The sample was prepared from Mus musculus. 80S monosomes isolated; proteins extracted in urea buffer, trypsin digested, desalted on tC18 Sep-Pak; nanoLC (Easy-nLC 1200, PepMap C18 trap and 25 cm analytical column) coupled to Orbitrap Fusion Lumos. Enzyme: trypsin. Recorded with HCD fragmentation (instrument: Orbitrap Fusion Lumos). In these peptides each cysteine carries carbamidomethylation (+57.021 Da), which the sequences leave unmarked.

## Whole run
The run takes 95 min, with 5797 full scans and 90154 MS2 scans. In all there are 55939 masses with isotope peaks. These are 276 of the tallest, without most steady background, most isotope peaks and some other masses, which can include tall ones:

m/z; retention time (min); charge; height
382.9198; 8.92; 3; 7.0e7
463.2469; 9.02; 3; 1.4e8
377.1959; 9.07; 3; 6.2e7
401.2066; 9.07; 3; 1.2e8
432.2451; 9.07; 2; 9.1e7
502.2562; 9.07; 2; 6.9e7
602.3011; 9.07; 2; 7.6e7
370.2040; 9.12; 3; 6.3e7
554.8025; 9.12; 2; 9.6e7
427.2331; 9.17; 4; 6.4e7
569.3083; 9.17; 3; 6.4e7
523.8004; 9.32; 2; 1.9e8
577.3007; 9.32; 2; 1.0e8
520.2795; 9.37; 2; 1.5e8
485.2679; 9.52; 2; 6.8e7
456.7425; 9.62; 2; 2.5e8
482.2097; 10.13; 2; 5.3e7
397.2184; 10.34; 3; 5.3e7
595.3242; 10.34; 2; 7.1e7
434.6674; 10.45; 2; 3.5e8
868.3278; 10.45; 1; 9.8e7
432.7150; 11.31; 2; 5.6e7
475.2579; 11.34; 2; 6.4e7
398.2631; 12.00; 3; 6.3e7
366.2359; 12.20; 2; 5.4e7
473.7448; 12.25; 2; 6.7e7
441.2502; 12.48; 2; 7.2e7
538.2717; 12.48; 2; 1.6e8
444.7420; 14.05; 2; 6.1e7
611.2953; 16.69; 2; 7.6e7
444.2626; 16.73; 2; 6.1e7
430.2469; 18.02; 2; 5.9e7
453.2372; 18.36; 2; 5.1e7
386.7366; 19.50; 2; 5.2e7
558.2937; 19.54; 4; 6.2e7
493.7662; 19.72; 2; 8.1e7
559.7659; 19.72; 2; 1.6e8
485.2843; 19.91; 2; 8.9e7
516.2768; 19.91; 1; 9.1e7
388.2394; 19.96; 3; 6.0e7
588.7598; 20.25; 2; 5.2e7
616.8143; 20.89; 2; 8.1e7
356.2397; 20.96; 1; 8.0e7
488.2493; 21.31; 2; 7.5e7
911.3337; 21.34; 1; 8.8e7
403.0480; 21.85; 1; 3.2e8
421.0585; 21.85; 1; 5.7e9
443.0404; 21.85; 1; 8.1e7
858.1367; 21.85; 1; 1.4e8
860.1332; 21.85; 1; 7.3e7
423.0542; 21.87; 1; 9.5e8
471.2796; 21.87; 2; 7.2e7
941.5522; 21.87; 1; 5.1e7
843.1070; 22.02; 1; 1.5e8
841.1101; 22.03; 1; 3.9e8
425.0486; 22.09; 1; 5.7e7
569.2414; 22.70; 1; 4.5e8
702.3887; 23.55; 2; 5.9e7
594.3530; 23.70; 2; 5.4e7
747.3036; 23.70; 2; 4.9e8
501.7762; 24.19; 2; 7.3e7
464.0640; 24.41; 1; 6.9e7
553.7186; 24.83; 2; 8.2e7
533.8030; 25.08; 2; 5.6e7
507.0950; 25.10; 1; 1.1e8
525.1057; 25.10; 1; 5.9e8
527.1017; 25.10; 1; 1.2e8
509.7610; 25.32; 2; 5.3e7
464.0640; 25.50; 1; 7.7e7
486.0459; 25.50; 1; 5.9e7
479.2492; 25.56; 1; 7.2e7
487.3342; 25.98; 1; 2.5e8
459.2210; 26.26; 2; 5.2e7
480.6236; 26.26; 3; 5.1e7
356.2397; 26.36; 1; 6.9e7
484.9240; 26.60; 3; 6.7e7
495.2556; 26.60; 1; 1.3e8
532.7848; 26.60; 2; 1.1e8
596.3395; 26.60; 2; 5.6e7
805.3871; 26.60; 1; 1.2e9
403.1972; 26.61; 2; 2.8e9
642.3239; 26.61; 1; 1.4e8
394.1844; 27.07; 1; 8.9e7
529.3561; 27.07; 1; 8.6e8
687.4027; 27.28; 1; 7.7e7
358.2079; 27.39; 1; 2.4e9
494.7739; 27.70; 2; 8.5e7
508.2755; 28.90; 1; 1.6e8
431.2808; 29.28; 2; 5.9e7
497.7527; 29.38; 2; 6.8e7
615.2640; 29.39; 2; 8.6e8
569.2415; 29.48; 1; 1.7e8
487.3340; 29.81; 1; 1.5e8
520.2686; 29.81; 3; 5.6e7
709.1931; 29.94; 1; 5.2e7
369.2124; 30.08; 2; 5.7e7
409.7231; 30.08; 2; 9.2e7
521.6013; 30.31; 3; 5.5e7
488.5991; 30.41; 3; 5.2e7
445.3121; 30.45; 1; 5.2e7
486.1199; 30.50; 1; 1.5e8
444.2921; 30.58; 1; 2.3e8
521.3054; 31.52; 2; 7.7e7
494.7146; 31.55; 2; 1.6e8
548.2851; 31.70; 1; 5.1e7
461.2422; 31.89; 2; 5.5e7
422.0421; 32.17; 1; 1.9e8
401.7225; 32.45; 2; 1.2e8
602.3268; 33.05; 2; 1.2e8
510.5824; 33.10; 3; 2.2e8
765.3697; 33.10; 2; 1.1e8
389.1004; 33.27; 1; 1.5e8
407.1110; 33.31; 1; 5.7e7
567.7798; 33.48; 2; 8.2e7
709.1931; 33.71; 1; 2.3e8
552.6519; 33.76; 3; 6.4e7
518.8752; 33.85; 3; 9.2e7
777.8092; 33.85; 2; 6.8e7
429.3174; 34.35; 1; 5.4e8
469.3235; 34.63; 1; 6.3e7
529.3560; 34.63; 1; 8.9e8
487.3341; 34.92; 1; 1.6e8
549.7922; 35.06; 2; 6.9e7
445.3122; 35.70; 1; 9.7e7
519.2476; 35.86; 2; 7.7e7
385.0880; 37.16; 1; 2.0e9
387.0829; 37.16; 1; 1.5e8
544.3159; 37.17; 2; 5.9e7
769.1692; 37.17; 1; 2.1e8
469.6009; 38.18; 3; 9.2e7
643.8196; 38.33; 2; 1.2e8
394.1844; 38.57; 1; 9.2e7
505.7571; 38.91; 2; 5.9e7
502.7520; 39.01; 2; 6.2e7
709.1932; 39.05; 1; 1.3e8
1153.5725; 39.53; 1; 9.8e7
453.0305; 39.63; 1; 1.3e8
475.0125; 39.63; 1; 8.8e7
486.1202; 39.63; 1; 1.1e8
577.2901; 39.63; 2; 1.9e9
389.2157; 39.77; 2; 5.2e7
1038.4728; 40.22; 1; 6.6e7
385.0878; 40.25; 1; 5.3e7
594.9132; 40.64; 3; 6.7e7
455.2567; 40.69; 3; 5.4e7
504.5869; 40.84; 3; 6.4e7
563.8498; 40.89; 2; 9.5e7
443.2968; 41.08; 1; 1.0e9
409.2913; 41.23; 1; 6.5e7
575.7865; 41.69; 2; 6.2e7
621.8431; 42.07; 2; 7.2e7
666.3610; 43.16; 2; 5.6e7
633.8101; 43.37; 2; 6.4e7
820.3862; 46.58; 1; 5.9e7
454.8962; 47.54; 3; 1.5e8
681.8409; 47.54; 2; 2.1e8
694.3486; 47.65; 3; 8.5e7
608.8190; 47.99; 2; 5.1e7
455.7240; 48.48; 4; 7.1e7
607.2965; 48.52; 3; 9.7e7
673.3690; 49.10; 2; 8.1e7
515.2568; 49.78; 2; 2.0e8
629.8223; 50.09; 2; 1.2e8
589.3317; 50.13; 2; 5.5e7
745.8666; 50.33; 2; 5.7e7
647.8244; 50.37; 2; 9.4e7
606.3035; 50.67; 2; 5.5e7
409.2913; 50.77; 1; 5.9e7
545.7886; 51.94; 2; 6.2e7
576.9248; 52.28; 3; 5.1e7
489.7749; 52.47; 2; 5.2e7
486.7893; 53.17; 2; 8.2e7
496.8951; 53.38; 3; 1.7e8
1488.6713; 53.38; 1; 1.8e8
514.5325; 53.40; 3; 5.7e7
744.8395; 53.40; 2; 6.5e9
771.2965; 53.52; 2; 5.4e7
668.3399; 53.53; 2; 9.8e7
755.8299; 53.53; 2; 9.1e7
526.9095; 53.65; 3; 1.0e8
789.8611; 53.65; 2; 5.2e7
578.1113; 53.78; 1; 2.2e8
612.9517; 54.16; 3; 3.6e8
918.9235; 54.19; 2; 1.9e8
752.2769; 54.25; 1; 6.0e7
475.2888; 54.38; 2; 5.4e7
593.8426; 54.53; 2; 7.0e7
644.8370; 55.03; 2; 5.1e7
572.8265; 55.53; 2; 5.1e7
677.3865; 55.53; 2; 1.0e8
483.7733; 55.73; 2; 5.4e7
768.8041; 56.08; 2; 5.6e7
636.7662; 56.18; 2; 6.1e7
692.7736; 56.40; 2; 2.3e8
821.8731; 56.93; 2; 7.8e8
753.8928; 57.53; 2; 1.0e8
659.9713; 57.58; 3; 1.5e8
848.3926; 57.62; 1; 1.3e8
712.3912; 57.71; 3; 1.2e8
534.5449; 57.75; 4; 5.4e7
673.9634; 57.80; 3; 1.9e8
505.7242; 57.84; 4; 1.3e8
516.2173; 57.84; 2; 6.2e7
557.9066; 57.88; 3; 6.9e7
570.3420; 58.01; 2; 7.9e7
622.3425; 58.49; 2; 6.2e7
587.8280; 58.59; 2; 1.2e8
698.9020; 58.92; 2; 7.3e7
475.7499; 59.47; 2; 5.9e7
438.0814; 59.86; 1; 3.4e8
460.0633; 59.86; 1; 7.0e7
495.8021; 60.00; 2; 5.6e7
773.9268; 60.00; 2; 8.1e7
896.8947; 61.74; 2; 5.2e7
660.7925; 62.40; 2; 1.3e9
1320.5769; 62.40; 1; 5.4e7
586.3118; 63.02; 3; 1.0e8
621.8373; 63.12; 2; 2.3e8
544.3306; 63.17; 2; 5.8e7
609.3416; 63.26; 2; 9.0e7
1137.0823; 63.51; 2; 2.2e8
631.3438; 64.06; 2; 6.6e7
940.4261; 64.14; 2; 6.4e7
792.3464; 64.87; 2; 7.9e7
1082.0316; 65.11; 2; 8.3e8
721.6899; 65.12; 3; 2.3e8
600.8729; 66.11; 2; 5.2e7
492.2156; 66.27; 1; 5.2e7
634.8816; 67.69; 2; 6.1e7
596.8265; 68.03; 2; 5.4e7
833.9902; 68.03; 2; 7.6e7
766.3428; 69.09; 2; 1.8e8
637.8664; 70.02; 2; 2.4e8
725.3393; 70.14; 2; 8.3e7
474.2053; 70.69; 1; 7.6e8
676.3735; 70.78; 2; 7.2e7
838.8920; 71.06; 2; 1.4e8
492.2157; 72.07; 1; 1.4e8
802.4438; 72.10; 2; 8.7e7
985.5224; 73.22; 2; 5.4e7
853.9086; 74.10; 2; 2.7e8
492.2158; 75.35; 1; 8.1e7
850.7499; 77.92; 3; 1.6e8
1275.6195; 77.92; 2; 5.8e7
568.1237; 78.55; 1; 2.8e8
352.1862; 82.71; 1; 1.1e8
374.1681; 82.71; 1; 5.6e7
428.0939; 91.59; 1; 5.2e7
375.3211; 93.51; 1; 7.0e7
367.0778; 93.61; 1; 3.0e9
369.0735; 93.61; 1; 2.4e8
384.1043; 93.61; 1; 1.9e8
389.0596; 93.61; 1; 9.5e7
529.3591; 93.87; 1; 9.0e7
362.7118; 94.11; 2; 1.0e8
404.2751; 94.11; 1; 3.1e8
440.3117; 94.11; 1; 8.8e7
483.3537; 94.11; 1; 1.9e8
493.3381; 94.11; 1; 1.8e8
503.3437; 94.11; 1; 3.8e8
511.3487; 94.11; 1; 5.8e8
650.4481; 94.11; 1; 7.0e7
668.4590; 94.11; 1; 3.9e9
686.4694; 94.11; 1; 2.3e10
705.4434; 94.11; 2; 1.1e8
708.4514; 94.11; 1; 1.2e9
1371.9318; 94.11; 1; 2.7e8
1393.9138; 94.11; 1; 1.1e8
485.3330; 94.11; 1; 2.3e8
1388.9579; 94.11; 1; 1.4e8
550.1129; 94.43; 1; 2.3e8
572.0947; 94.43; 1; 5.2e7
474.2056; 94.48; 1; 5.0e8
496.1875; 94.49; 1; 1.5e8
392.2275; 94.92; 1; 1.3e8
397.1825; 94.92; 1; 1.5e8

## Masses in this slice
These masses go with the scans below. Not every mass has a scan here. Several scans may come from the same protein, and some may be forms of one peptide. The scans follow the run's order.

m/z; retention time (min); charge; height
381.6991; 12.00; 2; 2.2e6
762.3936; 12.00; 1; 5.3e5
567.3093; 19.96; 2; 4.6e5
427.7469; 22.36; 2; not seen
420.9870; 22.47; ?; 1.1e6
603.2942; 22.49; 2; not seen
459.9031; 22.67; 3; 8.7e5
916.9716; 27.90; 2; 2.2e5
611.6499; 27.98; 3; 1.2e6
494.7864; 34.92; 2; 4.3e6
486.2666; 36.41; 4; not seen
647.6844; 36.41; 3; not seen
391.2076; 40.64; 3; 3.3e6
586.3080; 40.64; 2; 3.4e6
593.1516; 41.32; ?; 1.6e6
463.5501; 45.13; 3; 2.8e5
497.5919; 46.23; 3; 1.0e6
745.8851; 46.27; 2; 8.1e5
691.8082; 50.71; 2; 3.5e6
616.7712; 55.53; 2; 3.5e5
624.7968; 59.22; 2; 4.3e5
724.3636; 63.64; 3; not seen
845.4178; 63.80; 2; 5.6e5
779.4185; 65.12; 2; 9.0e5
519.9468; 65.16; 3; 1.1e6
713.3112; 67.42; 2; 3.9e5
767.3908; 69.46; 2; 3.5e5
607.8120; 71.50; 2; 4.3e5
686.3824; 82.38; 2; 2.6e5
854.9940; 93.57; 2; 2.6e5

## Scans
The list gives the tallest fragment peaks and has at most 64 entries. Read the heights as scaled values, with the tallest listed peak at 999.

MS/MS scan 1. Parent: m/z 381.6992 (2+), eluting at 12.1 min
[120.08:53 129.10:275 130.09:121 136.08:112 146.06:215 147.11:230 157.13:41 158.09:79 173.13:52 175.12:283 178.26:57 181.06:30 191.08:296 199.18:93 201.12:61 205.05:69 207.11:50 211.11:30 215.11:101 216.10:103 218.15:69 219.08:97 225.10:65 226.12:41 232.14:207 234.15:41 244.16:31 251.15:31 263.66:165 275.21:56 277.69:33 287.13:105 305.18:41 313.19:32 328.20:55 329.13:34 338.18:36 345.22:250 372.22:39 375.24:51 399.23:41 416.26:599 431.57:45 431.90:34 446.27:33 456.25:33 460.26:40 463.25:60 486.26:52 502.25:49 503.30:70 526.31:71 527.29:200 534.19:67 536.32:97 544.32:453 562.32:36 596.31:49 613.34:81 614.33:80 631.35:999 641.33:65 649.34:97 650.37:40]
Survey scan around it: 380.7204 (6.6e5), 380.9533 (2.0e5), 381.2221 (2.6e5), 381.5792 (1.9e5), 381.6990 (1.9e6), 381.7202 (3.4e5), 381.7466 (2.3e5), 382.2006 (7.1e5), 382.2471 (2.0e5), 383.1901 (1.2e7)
Annotated peaks: 175.12 (y1), 232.14 (y2), 345.22 (y3), 416.26 (y4), 544.32 (y5), 631.35 (y6), 219.08 (b2), 158.09 (y1-NH3), 215.11 (y2-NH3), 328.20 (y3-NH3), 399.23 (y4-NH3), 527.29 (y5-NH3), 613.34 (y6-H2O), 614.33 (y6-NH3), 329.13 (b3-H2O), 191.08 (a2), 216.10 (int(SQ)), 287.13 (int(SQA)), 313.19 (int(QAL))
Hits:
1. MSQALGR | confident
Source protein: ATP-binding cassette sub-family D member 3 (Abcd3, P55096)

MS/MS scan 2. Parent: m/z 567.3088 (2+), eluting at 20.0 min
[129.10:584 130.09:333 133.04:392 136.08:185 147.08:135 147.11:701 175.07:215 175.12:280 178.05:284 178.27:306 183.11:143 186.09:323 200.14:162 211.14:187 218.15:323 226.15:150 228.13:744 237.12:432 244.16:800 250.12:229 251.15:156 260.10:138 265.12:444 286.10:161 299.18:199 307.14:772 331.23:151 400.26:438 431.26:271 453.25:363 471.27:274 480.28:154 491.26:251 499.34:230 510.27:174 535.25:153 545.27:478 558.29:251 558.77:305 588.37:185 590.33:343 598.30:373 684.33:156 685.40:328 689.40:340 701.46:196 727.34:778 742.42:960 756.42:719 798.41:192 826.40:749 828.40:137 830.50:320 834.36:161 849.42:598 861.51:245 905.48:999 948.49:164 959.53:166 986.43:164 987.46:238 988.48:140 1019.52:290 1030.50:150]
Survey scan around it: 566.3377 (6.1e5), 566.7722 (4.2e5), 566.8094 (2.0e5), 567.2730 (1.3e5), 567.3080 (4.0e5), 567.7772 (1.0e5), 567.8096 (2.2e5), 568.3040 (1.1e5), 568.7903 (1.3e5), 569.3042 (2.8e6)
Annotated peaks: 147.11 (y1), 218.15 (y2), 331.23 (y3), 588.37 (y5), 701.46 (y6), 830.50 (y7), 959.53 (y8), 480.28 (y8^2), 175.07 (b2), 129.10 (y1-H2O), 130.09 (y1-NH3), 200.14 (y2-H2O), 471.27 (y8-H2O^2), 286.10 (b3-H2O), 147.08 (a2)
Hits:
1. SSEEIEKLAK | probable
Source protein: Glycerol kinase (Gk, Q64516)
Another precursor seems to contribute: INYGGEVPKR, 2+, precursor 566.81. Ions: 175.12 (y1), 228.13 (b2), 400.26 (y3), 499.34 (y4), 685.40 (y6), 742.42 (y7), 905.48 (y8), 1019.52 (y9)

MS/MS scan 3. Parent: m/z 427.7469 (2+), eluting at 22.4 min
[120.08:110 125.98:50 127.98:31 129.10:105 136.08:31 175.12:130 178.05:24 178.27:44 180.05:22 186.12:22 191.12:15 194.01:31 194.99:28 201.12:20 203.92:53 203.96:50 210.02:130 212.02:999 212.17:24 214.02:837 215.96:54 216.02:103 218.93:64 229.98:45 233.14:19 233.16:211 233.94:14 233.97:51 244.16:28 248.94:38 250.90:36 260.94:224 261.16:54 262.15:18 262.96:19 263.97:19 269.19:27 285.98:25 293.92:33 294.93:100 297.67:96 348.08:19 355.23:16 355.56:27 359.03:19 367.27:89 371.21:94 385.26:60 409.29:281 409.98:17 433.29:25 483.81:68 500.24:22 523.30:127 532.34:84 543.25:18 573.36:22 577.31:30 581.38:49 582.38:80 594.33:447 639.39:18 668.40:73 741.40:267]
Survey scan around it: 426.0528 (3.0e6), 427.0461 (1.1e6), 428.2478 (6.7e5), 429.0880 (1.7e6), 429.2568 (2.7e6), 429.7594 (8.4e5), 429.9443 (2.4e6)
Annotated peaks: nothing assigned
Hits: none found

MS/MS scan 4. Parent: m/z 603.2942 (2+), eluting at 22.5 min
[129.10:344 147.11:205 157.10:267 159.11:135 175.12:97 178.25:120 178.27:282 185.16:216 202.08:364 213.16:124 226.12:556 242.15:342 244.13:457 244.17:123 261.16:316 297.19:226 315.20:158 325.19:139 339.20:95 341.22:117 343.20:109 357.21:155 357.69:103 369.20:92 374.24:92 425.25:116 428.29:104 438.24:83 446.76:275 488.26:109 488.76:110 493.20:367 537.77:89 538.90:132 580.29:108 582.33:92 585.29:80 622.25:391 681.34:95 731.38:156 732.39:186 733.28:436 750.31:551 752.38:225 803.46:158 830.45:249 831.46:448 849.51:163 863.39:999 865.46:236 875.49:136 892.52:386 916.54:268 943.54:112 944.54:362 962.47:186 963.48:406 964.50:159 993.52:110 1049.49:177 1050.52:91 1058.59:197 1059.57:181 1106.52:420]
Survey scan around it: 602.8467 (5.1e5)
Annotated peaks: 147.11 (y1), 493.20 (y4), 622.25 (y5), 750.31 (y6), 863.39 (y7), 962.47 (y8), 1049.49 (y9), 1106.52 (y10), 157.10 (b2), 244.13 (b3), 343.20 (b4), 733.28 (y6-NH3), 226.12 (b3-H2O), 325.19 (b4-H2O), 129.10 (a2), 315.20 (a4), 341.22 (int(VLQ)), 357.21 (int(GSVL))
Hits:
1. VGSVLQEGCEK | confident
Source protein: Succinate dehydrogenase [ubiquinone] flavoprotein subunit, mitochondrial (Sdha, Q8K2B3)

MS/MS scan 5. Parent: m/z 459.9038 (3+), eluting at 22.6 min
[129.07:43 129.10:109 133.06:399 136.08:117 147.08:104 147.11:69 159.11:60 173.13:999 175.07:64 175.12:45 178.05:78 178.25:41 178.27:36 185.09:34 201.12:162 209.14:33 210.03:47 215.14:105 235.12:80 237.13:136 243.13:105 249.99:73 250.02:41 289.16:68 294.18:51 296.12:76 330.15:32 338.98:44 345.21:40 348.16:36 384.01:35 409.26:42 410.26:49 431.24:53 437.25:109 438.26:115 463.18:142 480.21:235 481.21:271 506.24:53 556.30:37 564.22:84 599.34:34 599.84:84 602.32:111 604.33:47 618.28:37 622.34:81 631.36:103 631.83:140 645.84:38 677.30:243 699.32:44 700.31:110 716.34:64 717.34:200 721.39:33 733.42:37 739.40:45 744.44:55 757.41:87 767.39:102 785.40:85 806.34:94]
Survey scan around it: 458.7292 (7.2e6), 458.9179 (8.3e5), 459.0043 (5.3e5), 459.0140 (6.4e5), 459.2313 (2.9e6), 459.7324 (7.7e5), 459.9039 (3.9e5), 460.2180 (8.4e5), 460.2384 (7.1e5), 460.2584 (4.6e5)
Annotated peaks: 147.11 (y1), 294.18 (y2), 431.24 (y3), 631.36 (y5), 744.44 (y6), 602.32 (y10^2), 175.07 (b2), 129.10 (y1-H2O), 147.08 (a2)
Hits:
1. SSSEDKITVHFK | probable
Source protein: Adrenodoxin, mitochondrial (Fdx1, P46656)

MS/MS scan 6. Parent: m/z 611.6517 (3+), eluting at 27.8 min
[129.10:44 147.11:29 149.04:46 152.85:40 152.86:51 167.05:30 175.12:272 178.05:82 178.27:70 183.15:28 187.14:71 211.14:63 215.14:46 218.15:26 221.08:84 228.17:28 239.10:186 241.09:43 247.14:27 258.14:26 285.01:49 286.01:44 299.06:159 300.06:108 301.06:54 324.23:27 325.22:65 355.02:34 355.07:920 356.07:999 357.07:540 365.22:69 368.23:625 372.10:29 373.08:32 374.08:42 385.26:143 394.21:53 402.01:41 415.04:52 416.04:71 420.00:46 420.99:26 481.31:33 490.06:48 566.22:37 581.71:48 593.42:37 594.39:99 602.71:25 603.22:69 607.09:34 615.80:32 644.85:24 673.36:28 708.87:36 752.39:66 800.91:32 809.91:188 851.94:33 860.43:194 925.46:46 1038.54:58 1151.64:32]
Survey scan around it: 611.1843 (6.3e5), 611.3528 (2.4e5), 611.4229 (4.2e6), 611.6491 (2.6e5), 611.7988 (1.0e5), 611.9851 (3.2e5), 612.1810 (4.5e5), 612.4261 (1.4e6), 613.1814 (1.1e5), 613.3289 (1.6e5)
Annotated peaks: 147.11 (y1), 925.46 (y8), 1038.54 (y9), 1151.64 (y10), 644.85 (y11^2), 673.36 (y12^2), 708.87 (y13^2), 752.39 (y14^2), 809.91 (y15^2), 860.43 (y16^2), 215.14 (b2), 129.10 (y1-H2O), 800.91 (y15-H2O^2), 187.14 (a2)
Hits:
1. ITDSAGHILYAKEDATK | probable
Source protein: Transmembrane emp24 domain-containing protein 10 (Tmed10, Q9D1D4)

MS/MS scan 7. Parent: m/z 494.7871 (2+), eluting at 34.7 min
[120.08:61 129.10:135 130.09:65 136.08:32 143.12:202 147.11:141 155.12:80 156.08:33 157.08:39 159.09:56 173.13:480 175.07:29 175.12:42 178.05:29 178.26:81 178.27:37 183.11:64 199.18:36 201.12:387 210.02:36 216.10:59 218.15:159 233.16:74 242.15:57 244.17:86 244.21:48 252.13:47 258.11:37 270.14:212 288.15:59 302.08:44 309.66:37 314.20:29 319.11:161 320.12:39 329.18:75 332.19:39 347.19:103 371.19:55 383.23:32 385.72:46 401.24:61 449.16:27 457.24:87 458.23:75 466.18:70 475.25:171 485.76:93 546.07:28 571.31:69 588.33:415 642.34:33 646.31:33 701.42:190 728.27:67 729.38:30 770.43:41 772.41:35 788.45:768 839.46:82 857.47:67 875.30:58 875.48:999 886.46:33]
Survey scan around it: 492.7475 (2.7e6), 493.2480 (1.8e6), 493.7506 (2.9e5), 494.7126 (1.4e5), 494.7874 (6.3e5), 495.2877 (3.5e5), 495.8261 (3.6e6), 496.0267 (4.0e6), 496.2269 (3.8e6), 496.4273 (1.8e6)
Annotated peaks: 147.11 (y1), 218.15 (y2), 347.19 (y3), 475.25 (y4), 588.33 (y5), 701.42 (y6), 788.45 (y7), 875.48 (y8), 201.12 (b2), 288.15 (b3), 401.24 (b4), 129.10 (y1-H2O), 130.09 (y1-NH3), 329.18 (y3-H2O), 457.24 (y4-H2O), 458.23 (y4-NH3), 571.31 (y5-NH3), 770.43 (y7-H2O), 385.72 (y7-H2O^2), 857.47 (y8-H2O), 183.11 (b2-H2O), 270.14 (b3-H2O), 383.23 (b4-H2O), 173.13 (a2), 175.07 (int(SS)), 242.15 (int(LQ)), 258.11 (int(QE)), 371.19 (int(LQE))
Hits:
1. ISSLLQEAK | confident
Source protein: Formimidoyltransferase-cyclodeaminase (Ftcd, Q91XD4)

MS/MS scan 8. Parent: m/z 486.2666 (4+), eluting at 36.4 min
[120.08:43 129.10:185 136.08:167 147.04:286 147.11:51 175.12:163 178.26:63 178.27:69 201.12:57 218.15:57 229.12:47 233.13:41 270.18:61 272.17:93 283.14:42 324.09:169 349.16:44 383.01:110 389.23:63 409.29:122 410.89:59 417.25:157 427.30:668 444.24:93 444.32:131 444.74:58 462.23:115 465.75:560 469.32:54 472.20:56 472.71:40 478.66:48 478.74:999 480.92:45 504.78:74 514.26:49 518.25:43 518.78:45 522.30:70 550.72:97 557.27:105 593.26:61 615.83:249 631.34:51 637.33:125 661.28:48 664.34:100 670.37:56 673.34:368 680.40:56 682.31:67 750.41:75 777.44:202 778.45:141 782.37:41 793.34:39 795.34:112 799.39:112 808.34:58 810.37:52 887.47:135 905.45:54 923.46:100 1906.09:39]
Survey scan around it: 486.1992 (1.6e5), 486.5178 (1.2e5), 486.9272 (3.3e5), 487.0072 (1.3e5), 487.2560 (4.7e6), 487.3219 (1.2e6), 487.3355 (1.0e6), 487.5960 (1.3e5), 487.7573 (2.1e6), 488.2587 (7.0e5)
Annotated peaks: 147.11 (y1), 680.40 (y5), 777.44 (y6), 389.23 (y6^2), 923.46 (b8), 462.23 (b8^2), 518.78 (b9^2), 631.34 (b11^2), 129.10 (y1-H2O), 444.74 (y7-NH3^2), 905.45 (b8-H2O), 136.08 (immonium Y)
Hits:
1. IQRPPEDSIQPYEKIK as its M+1 isotope | probable
Source protein: UTP--glucose-1-phosphate uridylyltransferase (Ugp2, Q91ZJ5)

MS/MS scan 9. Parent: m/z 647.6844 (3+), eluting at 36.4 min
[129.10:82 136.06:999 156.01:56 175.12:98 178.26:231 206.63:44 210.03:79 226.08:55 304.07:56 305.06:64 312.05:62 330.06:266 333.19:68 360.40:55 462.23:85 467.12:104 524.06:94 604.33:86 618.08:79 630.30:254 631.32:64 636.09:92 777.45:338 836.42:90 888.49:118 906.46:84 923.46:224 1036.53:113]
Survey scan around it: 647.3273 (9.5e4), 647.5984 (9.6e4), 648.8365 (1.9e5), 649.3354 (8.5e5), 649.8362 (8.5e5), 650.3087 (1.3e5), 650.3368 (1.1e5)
Annotated peaks: 777.45 (y6), 836.42 (b7), 923.46 (b8), 462.23 (b8^2), 1036.53 (b9), 631.32 (b11^2), 129.10 (y1-H2O), 888.49 (y7-NH3)
Hits:
1. IQRPPEDSIQPYEKIK | probable
Source protein: UTP--glucose-1-phosphate uridylyltransferase (Ugp2, Q91ZJ5)

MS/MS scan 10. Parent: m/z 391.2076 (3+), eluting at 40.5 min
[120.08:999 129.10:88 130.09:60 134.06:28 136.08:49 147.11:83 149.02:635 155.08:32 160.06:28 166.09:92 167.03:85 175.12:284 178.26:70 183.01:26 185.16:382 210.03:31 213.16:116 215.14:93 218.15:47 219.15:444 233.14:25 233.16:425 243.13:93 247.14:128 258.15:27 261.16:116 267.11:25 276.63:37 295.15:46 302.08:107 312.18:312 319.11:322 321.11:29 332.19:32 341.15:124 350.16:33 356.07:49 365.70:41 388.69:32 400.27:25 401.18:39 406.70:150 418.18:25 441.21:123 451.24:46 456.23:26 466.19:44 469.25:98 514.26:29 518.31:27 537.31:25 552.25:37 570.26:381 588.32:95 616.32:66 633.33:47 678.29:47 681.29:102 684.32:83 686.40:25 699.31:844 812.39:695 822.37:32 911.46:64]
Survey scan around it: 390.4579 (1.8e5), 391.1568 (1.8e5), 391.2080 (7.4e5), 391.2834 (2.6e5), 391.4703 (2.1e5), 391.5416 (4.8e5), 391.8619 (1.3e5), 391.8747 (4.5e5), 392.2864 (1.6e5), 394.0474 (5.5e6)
Annotated peaks: 175.12 (y1), 312.18 (y2), 570.26 (y4), 699.31 (y5), 350.16 (y5^2), 812.39 (y6), 406.70 (y6^2), 911.46 (y7), 456.23 (y7^2), 261.16 (b2), 295.15 (y2-NH3), 552.25 (y4-H2O), 276.63 (y4-H2O^2), 681.29 (y5-H2O), 341.15 (y5-H2O^2), 233.16 (a2), 185.16 (int(VL-CO)), 213.16 (int(VL)), 215.14 (int(LE-CO)), 219.15 (int(FV-CO)), 243.13 (int(LE)), 247.14 (int(FV)), 120.08 (immonium F)
Hits:
1. LFVLEEEHR | confident
Source protein: Formimidoyltransferase-cyclodeaminase (Ftcd, Q91XD4)

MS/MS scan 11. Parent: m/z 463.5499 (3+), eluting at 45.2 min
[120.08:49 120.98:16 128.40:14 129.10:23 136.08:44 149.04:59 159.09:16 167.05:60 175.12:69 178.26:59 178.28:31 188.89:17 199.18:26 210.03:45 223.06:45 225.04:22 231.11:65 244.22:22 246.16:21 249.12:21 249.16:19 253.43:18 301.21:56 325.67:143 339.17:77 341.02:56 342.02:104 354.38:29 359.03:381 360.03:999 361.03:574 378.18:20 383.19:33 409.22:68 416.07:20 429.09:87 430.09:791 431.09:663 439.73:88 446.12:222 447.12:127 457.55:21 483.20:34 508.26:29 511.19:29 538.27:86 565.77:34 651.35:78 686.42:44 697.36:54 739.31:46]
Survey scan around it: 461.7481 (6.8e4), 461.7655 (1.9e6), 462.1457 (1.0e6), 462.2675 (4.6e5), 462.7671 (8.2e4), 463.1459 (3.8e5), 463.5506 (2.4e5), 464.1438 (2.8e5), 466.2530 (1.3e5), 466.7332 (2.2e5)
Annotated peaks: 175.12 (y1), 325.67 (y5^2), 383.19 (y6^2), 439.73 (y7^2), 508.26 (y8^2), 339.17 (y8^3), 565.77 (y9^2), 511.19 (b4), 739.31 (b6), 231.11 (a2), 483.20 (a4), 457.55 (p-H2O^3), 120.08 (immonium F)
Hits:
1. (-17.03)-QFDHLDSTMRR | probable
Source protein: Formimidoyltransferase-cyclodeaminase (Ftcd, Q91XD4)

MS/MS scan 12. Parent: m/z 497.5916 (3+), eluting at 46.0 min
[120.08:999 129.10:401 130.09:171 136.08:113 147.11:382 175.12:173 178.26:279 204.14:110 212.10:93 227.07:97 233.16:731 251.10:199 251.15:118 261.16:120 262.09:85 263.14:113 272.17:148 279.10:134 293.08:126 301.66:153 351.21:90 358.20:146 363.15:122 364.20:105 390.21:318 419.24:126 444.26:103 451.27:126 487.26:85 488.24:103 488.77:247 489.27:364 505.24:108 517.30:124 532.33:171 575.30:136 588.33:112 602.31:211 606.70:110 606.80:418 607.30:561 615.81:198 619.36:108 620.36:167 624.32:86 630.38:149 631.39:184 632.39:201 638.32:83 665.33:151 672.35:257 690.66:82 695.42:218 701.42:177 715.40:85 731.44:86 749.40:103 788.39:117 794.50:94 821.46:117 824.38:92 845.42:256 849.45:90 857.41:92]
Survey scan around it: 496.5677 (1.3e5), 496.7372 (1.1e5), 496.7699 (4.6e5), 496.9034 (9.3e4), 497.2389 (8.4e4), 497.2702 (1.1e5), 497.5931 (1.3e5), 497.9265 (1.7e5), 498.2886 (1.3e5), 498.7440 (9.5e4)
Annotated peaks: 147.11 (y1), 204.14 (y2), 390.21 (y3), 505.24 (y4), 788.39 (y7), 845.42 (y8), 487.26 (y9^2), 615.81 (y11^2), 672.35 (y12^2), 261.16 (b2), 129.10 (y1-H2O), 130.09 (y1-NH3), 606.80 (y11-H2O^2), 607.30 (y11-NH3^2), 233.16 (a2), 120.08 (immonium F)
Hits:
1. FLQEKGPSVDWGK | confident
Source protein: UTP--glucose-1-phosphate uridylyltransferase (Ugp2, Q91ZJ5)

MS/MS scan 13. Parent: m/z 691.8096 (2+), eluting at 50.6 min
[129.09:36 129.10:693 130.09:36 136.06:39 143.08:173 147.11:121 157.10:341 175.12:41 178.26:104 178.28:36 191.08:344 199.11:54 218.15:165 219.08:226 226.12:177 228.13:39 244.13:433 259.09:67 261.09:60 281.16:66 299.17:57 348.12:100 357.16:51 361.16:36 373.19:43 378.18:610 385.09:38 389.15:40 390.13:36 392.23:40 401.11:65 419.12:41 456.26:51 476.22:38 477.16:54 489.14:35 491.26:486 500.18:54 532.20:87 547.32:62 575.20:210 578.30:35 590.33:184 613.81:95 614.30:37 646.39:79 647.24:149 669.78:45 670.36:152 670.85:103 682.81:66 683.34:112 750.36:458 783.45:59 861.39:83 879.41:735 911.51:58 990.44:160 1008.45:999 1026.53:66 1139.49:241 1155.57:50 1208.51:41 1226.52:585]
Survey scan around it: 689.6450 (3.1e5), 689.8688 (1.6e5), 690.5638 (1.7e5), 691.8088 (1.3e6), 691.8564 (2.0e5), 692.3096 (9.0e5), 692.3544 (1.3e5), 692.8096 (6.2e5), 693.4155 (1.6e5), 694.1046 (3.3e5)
Annotated peaks: 147.11 (y1), 218.15 (y2), 378.18 (y3), 491.26 (y4), 590.33 (y5), 750.36 (y6), 879.41 (y7), 1008.45 (y8), 1139.49 (y9), 1226.52 (y10), 157.10 (b2), 244.13 (b3), 130.09 (y1-NH3), 361.16 (y3-NH3), 861.39 (y7-H2O), 990.44 (y8-H2O), 1208.51 (y10-H2O), 226.12 (b3-H2O), 357.16 (b4-H2O), 129.10 (a2), 191.08 (int(SM-CO)), 219.08 (int(SM)), 259.09 (int(EE)), 261.09 (int(ME)), 348.12 (int(SME)), 389.15 (int(ECV)), 390.13 (int(MEE)), 401.11 (int(EEC-H2O)), 419.12 (int(EEC)), 477.16 (int(SMEE))
Hits:
1. GVSMEECVLCAK | confident
Source protein: Formimidoyltransferase-cyclodeaminase (Ftcd, Q91XD4)

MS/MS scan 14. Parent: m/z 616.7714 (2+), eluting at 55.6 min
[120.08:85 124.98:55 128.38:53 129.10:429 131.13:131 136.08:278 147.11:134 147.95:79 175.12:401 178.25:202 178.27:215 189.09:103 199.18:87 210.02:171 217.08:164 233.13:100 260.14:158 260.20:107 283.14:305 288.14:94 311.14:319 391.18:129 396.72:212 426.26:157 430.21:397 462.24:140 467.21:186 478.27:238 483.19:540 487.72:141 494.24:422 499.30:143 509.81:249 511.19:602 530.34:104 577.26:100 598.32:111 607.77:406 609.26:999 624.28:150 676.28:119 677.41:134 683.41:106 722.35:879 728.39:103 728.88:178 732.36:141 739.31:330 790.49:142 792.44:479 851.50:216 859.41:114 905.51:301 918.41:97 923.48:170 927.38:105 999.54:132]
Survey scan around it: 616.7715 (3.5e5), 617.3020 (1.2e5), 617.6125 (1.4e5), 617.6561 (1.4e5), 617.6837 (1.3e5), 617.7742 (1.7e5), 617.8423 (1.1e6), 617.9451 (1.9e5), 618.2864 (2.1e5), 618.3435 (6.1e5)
Against scan 11, the neutral mass is about 156.10 Da lighter. Recurring here: scan 11's b4, b6 and y1. Shifted by that mass, divided by the ion's charge: scan 11's y8^2 to 430.21 (y7^2 here), y9^2 to 487.72 (y8^2 here).
Annotated peaks: 175.12 (y1), 494.24 (y4), 609.26 (y5), 722.35 (y6), 859.41 (y7), 430.21 (y7^2), 487.72 (y8^2), 511.19 (b4), 624.28 (b5), 739.31 (b6), 927.38 (b8), 607.77 (p-H2O^2), 120.08 (immonium F)
Hits:
1. (-17.03)-QFDHLDSTMR | confident
Source protein: Formimidoyltransferase-cyclodeaminase (Ftcd, Q91XD4)

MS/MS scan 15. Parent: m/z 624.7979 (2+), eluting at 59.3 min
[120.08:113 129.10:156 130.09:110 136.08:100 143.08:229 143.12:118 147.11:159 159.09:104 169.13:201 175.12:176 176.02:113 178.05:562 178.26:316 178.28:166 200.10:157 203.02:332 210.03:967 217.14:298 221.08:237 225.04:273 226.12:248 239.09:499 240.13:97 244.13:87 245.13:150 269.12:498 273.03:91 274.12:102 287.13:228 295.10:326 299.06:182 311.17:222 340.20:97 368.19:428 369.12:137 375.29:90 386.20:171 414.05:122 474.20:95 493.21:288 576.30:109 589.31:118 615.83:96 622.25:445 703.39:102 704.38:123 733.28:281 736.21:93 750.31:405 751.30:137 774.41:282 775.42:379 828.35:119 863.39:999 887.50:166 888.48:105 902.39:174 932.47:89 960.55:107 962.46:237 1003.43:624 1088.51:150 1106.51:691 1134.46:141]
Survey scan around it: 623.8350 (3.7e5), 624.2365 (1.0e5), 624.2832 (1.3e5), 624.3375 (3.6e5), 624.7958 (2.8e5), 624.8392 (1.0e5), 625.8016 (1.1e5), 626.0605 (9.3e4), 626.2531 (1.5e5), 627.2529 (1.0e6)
Against scan 4, this peptide measures about 43.01 Da heavier. The peaks in common include that scan's y1, y4, y5, y6, y7, y8 and y10. Shifted by that mass: scan 4's b2 to 200.10, b3 to 287.13, b4 to 386.20.
Annotated peaks: 147.11 (y1), 493.21 (y4), 622.25 (y5), 750.31 (y6), 863.39 (y7), 962.46 (y8), 1106.51 (y10), 143.08 (b1), 200.10 (b2), 287.13 (b3), 386.20 (b4), 129.10 (y1-H2O), 130.09 (y1-NH3), 733.28 (y6-NH3), 1088.51 (y10-H2O), 269.12 (b3-H2O), 368.19 (b4-H2O), 226.12 (int(GSV-H2O)), 244.13 (int(GSV))
Hits:
1. (+43.01)-VGSVLQEGCEK | probable
Source protein: Succinate dehydrogenase [ubiquinone] flavoprotein subunit, mitochondrial (Sdha, Q8K2B3)

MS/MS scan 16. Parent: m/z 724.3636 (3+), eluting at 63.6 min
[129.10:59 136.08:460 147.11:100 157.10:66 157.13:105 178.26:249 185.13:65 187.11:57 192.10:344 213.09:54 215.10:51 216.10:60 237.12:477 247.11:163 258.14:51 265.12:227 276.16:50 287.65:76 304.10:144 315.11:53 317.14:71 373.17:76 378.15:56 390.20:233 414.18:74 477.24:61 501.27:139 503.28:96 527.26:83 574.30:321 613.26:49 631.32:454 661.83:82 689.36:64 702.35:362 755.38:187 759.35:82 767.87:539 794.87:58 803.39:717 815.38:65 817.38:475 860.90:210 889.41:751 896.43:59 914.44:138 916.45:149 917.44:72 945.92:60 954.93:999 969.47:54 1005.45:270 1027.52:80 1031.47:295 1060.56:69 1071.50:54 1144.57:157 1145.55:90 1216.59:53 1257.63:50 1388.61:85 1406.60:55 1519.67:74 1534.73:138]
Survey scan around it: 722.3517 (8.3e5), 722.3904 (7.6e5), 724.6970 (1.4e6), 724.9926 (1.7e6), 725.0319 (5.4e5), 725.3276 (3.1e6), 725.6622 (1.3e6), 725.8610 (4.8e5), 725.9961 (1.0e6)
Annotated peaks: 477.24 (y4), 574.30 (y5), 287.65 (y5^2), 631.32 (y6), 702.35 (y7), 817.38 (y8), 916.45 (y9), 1031.47 (y10), 1144.57 (y11), 1257.63 (y12), 185.13 (b2), 501.27 (b5), 815.38 (b8), 914.44 (b9), 1027.52 (b10), 896.43 (b9-H2O), 157.13 (a2), 315.11 (int(PGC)), 317.14 (int(SQT)), 414.18 (int(PGCV)), 527.26 (int(PGCVL))
Hits:
1. AISQTPGCVLLDVDAGPSTNR | confident
Source protein: Formimidoyltransferase-cyclodeaminase (Ftcd, Q91XD4)
Another precursor seems to contribute: YTMGDAPDFDRSQWLNEK, 3+, precursor 724.99. Ions: 147.11 (y1), 265.12 (b2), 276.16 (y2), 390.20 (y3), 503.28 (y4), 689.36 (y5), 1060.56 (y8), 1534.73 (y12)

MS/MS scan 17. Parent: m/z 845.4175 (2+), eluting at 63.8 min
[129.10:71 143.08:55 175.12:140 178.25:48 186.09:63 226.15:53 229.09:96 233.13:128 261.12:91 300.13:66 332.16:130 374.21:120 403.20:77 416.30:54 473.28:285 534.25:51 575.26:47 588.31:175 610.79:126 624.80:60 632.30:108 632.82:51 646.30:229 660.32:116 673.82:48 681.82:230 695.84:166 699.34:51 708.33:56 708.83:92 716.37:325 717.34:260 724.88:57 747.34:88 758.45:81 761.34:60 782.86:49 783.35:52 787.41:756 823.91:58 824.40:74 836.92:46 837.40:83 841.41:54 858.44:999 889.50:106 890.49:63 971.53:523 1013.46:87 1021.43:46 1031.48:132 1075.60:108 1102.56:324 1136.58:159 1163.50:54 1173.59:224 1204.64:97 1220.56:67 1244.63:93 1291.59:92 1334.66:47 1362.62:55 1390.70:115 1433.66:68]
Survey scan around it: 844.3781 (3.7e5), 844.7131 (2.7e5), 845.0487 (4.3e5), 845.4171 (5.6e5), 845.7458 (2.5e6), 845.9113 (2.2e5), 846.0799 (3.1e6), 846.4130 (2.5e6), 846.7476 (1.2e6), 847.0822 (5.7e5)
Annotated peaks: 175.12 (y1), 416.30 (y3), 758.45 (y6), 889.50 (y7), 1075.60 (y9), 1204.64 (y10), 1390.70 (y12), 229.09 (b2), 300.13 (b3), 971.53 (y8-NH3)
Hits:
1. (+43.01)-ANAGEESVMNLDKLR | likely
Source protein: Succinate dehydrogenase [ubiquinone] flavoprotein subunit, mitochondrial (Sdha, Q8K2B3), if the peptide is right

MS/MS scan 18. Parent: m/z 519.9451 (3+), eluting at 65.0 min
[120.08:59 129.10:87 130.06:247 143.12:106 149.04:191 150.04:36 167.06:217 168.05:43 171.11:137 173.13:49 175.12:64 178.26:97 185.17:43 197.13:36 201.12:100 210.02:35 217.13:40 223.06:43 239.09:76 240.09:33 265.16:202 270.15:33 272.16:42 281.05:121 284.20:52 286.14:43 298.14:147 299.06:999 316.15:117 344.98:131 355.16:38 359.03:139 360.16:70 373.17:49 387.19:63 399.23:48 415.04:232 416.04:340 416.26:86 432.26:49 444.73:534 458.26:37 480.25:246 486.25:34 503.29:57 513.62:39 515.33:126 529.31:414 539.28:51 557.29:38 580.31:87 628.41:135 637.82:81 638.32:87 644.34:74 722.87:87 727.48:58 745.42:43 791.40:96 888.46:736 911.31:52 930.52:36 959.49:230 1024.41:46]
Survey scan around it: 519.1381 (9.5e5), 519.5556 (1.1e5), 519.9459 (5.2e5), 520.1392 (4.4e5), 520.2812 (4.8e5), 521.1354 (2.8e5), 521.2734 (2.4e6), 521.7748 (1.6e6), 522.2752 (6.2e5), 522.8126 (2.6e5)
Annotated peaks: 175.12 (y1), 432.26 (y3), 529.31 (y4), 265.16 (y4^2), 644.34 (y5), 791.40 (y6), 888.46 (y7), 444.73 (y7^2), 959.49 (y8), 480.25 (y8^2), 580.31 (y10^2), 637.82 (y11^2), 722.87 (y13^2), 171.11 (b2), 284.20 (b3), 399.23 (b4), 486.25 (b5), 143.12 (a2), 458.26 (a5), 173.13 (int(SL-CO)), 201.12 (int(SL)), 272.16 (int(SLA)), 286.14 (int(GLD)), 298.14 (int(LDS-H2O)), 316.15 (int(LDS)), 360.16 (int(PFD)), 373.17 (int(GLDS)), 120.08 (immonium F), 638.32 (y11^2 iso1)
Hits:
1. LGLDSLAPFDPKER | confident
Source protein: Formimidoyltransferase-cyclodeaminase (Ftcd, Q91XD4)

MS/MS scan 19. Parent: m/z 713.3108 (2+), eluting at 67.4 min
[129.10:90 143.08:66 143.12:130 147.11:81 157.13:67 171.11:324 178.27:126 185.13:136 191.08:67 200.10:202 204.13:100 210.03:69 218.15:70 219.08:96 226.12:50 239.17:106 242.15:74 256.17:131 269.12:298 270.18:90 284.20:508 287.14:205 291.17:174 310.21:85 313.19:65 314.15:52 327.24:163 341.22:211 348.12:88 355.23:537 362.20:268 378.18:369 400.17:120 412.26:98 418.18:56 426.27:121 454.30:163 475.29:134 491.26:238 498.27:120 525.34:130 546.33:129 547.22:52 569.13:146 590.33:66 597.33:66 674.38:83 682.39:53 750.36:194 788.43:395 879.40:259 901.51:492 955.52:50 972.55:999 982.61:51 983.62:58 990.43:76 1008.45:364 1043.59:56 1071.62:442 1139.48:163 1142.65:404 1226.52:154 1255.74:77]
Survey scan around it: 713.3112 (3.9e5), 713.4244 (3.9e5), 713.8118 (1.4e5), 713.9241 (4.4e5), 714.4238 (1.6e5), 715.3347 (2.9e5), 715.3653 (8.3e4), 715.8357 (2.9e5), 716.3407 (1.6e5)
Relative to scan 13, this peptide measures about 43.00 Da heavier. Recurring here: scan 13's y3, y4, y5, y6, y7, y8, y9 and y10. Shifted by that mass: scan 13's b2 to 200.10, b3 to 287.14.
Annotated peaks: 147.11 (y1), 218.15 (y2), 378.18 (y3), 491.26 (y4), 590.33 (y5), 750.36 (y6), 879.40 (y7), 1008.45 (y8), 1139.48 (y9), 1226.52 (y10), 200.10 (b2), 287.14 (b3), 418.18 (b4), 547.22 (b5), 129.10 (y1-H2O), 990.43 (y8-H2O), 269.12 (b3-H2O), 400.17 (b4-H2O), 348.12 (int(SME))
Hits:
1. (+43.01)-GVSMEECVLCAK | probable
Source protein: Formimidoyltransferase-cyclodeaminase (Ftcd, Q91XD4)

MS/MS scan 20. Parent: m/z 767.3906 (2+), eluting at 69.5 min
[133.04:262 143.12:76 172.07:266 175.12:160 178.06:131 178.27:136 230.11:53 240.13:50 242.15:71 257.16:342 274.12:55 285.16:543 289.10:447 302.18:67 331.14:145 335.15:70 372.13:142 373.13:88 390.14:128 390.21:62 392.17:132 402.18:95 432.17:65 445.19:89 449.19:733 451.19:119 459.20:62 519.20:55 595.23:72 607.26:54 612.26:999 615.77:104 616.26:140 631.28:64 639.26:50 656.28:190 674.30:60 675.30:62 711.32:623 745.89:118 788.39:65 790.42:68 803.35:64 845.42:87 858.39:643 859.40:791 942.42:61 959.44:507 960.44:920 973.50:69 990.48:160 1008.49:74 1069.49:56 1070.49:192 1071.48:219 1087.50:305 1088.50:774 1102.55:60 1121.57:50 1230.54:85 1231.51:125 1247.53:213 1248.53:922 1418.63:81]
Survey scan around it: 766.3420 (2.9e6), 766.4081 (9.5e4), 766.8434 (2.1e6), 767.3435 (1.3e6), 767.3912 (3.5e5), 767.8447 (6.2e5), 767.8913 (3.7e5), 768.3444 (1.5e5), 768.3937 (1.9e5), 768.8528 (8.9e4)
Annotated peaks: 390.21 (y3), 788.39 (y7), 845.42 (y8), 973.50 (y9), 1102.55 (y10)
Hits:
1. (+43.01)-FLQEKGPSVDWGK | unlikely
Source protein: UTP--glucose-1-phosphate uridylyltransferase (Ugp2, Q91ZJ5), if the peptide is right

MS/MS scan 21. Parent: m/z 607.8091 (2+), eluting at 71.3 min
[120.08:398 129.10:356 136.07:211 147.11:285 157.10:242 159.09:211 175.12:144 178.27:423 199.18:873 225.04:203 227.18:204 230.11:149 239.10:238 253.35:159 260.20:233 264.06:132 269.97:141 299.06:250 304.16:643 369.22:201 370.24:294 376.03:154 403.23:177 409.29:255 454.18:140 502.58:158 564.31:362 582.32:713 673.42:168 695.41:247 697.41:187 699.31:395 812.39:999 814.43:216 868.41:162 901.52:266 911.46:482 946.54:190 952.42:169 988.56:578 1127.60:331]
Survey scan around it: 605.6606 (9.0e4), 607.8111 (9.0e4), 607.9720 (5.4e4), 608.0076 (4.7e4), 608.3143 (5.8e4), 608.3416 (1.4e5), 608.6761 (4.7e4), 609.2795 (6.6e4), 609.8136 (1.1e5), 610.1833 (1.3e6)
Compared with scan 10, this peptide measures about 43.00 Da heavier. Recurring here: scan 10's y1, y5, y6 and y7. Shifted by that mass: that scan's b2 to 304.16.
Annotated peaks: 175.12 (y1), 699.31 (y5), 812.39 (y6), 911.46 (y7), 157.10 (b1), 304.16 (b2), 403.23 (b3), 129.10 (a1), 120.08 (immonium F)
Hits:
1. (+43.01)-LFVLEEEHR | likely
Source protein: Formimidoyltransferase-cyclodeaminase (Ftcd, Q91XD4), if the peptide is right

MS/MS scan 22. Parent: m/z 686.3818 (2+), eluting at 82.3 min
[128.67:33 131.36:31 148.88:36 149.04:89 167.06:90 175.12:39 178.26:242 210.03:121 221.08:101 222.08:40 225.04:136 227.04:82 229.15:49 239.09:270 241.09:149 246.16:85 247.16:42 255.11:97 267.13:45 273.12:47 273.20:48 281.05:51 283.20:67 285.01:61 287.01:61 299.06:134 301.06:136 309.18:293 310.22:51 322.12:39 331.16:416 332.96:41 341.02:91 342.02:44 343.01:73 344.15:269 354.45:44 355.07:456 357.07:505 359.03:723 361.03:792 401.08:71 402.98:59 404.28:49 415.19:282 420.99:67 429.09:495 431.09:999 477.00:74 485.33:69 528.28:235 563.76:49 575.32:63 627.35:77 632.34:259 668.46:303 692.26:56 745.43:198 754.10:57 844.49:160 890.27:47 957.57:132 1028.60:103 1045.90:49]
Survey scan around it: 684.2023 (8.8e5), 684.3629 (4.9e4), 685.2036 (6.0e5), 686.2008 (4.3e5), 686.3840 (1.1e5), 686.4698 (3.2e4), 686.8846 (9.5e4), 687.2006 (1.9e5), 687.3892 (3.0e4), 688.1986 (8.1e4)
Annotated peaks: 175.12 (y1), 246.16 (y2), 575.32 (y5), 632.34 (y6), 745.43 (y7), 844.49 (y8), 957.57 (y9), 1028.60 (y10), 273.12 (b2), 344.15 (b3), 415.19 (b4), 528.28 (b5), 627.35 (b6), 255.11 (b2-H2O)
Hits:
1. (+43.01)-TQAALVLGSLEAR | probable
Source protein: Formimidoyltransferase-cyclodeaminase (Ftcd, Q91XD4)

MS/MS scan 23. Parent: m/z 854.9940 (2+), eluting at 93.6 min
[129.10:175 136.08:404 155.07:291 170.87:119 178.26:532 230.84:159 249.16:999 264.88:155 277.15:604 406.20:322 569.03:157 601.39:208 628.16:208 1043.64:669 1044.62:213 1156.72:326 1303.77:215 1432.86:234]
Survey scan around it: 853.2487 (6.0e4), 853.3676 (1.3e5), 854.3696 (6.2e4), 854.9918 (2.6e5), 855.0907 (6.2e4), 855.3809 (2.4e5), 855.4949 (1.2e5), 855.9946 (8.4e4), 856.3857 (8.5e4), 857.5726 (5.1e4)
Annotated peaks: 601.39 (y5), 1043.64 (y9), 1156.72 (y10), 1303.77 (y11), 1432.86 (y12), 277.15 (b2), 406.20 (b3), 129.10 (y1-H2O), 249.16 (a2), 136.08 (immonium Y)
Hits:
1. YLEFISEIIIEVLK | probable
Source protein: Myoglobin (Mb, P04247)

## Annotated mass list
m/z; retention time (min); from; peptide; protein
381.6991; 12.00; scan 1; MSQALGR; Abcd3
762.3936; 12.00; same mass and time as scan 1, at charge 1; MSQALGR; Abcd3
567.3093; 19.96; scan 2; SSEEIEKLAK; Gk
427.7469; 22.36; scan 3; unlabelled; -
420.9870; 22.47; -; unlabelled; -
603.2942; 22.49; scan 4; VGSVLQEGCEK; Sdha
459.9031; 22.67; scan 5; SSSEDKITVHFK; Fdx1
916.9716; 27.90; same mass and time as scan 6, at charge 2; ITDSAGHILYAKEDATK; Tmed10
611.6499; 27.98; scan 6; ITDSAGHILYAKEDATK; Tmed10
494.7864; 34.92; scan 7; ISSLLQEAK; Ftcd
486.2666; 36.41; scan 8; IQRPPEDSIQPYEKIK as its M+1 isotope; Ugp2
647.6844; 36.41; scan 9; IQRPPEDSIQPYEKIK; Ugp2
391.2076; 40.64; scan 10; LFVLEEEHR; Ftcd
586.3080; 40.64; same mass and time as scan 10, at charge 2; LFVLEEEHR; Ftcd
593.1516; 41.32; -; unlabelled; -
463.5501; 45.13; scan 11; (-17.03)-QFDHLDSTMRR; Ftcd
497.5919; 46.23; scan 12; FLQEKGPSVDWGK; Ugp2
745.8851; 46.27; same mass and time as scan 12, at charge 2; FLQEKGPSVDWGK; Ugp2
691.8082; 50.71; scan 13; GVSMEECVLCAK; Ftcd
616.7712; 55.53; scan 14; (-17.03)-QFDHLDSTMR; Ftcd
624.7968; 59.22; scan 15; (+43.01)-VGSVLQEGCEK; Sdha
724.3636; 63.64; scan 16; AISQTPGCVLLDVDAGPSTNR; Ftcd
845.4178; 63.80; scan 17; (+43.01)-ANAGEESVMNLDKLR (uncertain); Sdha, if the peptide is right
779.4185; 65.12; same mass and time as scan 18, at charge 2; LGLDSLAPFDPKER; Ftcd
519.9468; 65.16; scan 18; LGLDSLAPFDPKER; Ftcd
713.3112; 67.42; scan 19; (+43.01)-GVSMEECVLCAK; Ftcd
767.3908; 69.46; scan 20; (+43.01)-FLQEKGPSVDWGK (only a guess); Ugp2, if the peptide is right
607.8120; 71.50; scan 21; (+43.01)-LFVLEEEHR (uncertain); Ftcd, if the peptide is right
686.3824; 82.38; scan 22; (+43.01)-TQAALVLGSLEAR; Ftcd
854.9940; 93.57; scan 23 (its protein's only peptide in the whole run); YLEFISEIIIEVLK; Mb (rests on one peptide)

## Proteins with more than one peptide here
- Scans 7, 10, 11, 13, 14, 16, 18, 19 and 22: 8 peptides of Formimidoyltransferase-cyclodeaminase (Ftcd, Q91XD4). These scans cover residues 26-46, 98-109, 291-299, 307-320, 383-393 and 518-539 of its 541 residues. Scan 21 may belong here too.
- Scans 8, 9 and 12: 2 peptides of UTP--glucose-1-phosphate uridylyltransferase (Ugp2, Q91ZJ5). These scans cover residues 65-93 of its 508 residues. Scan 20 may belong here too.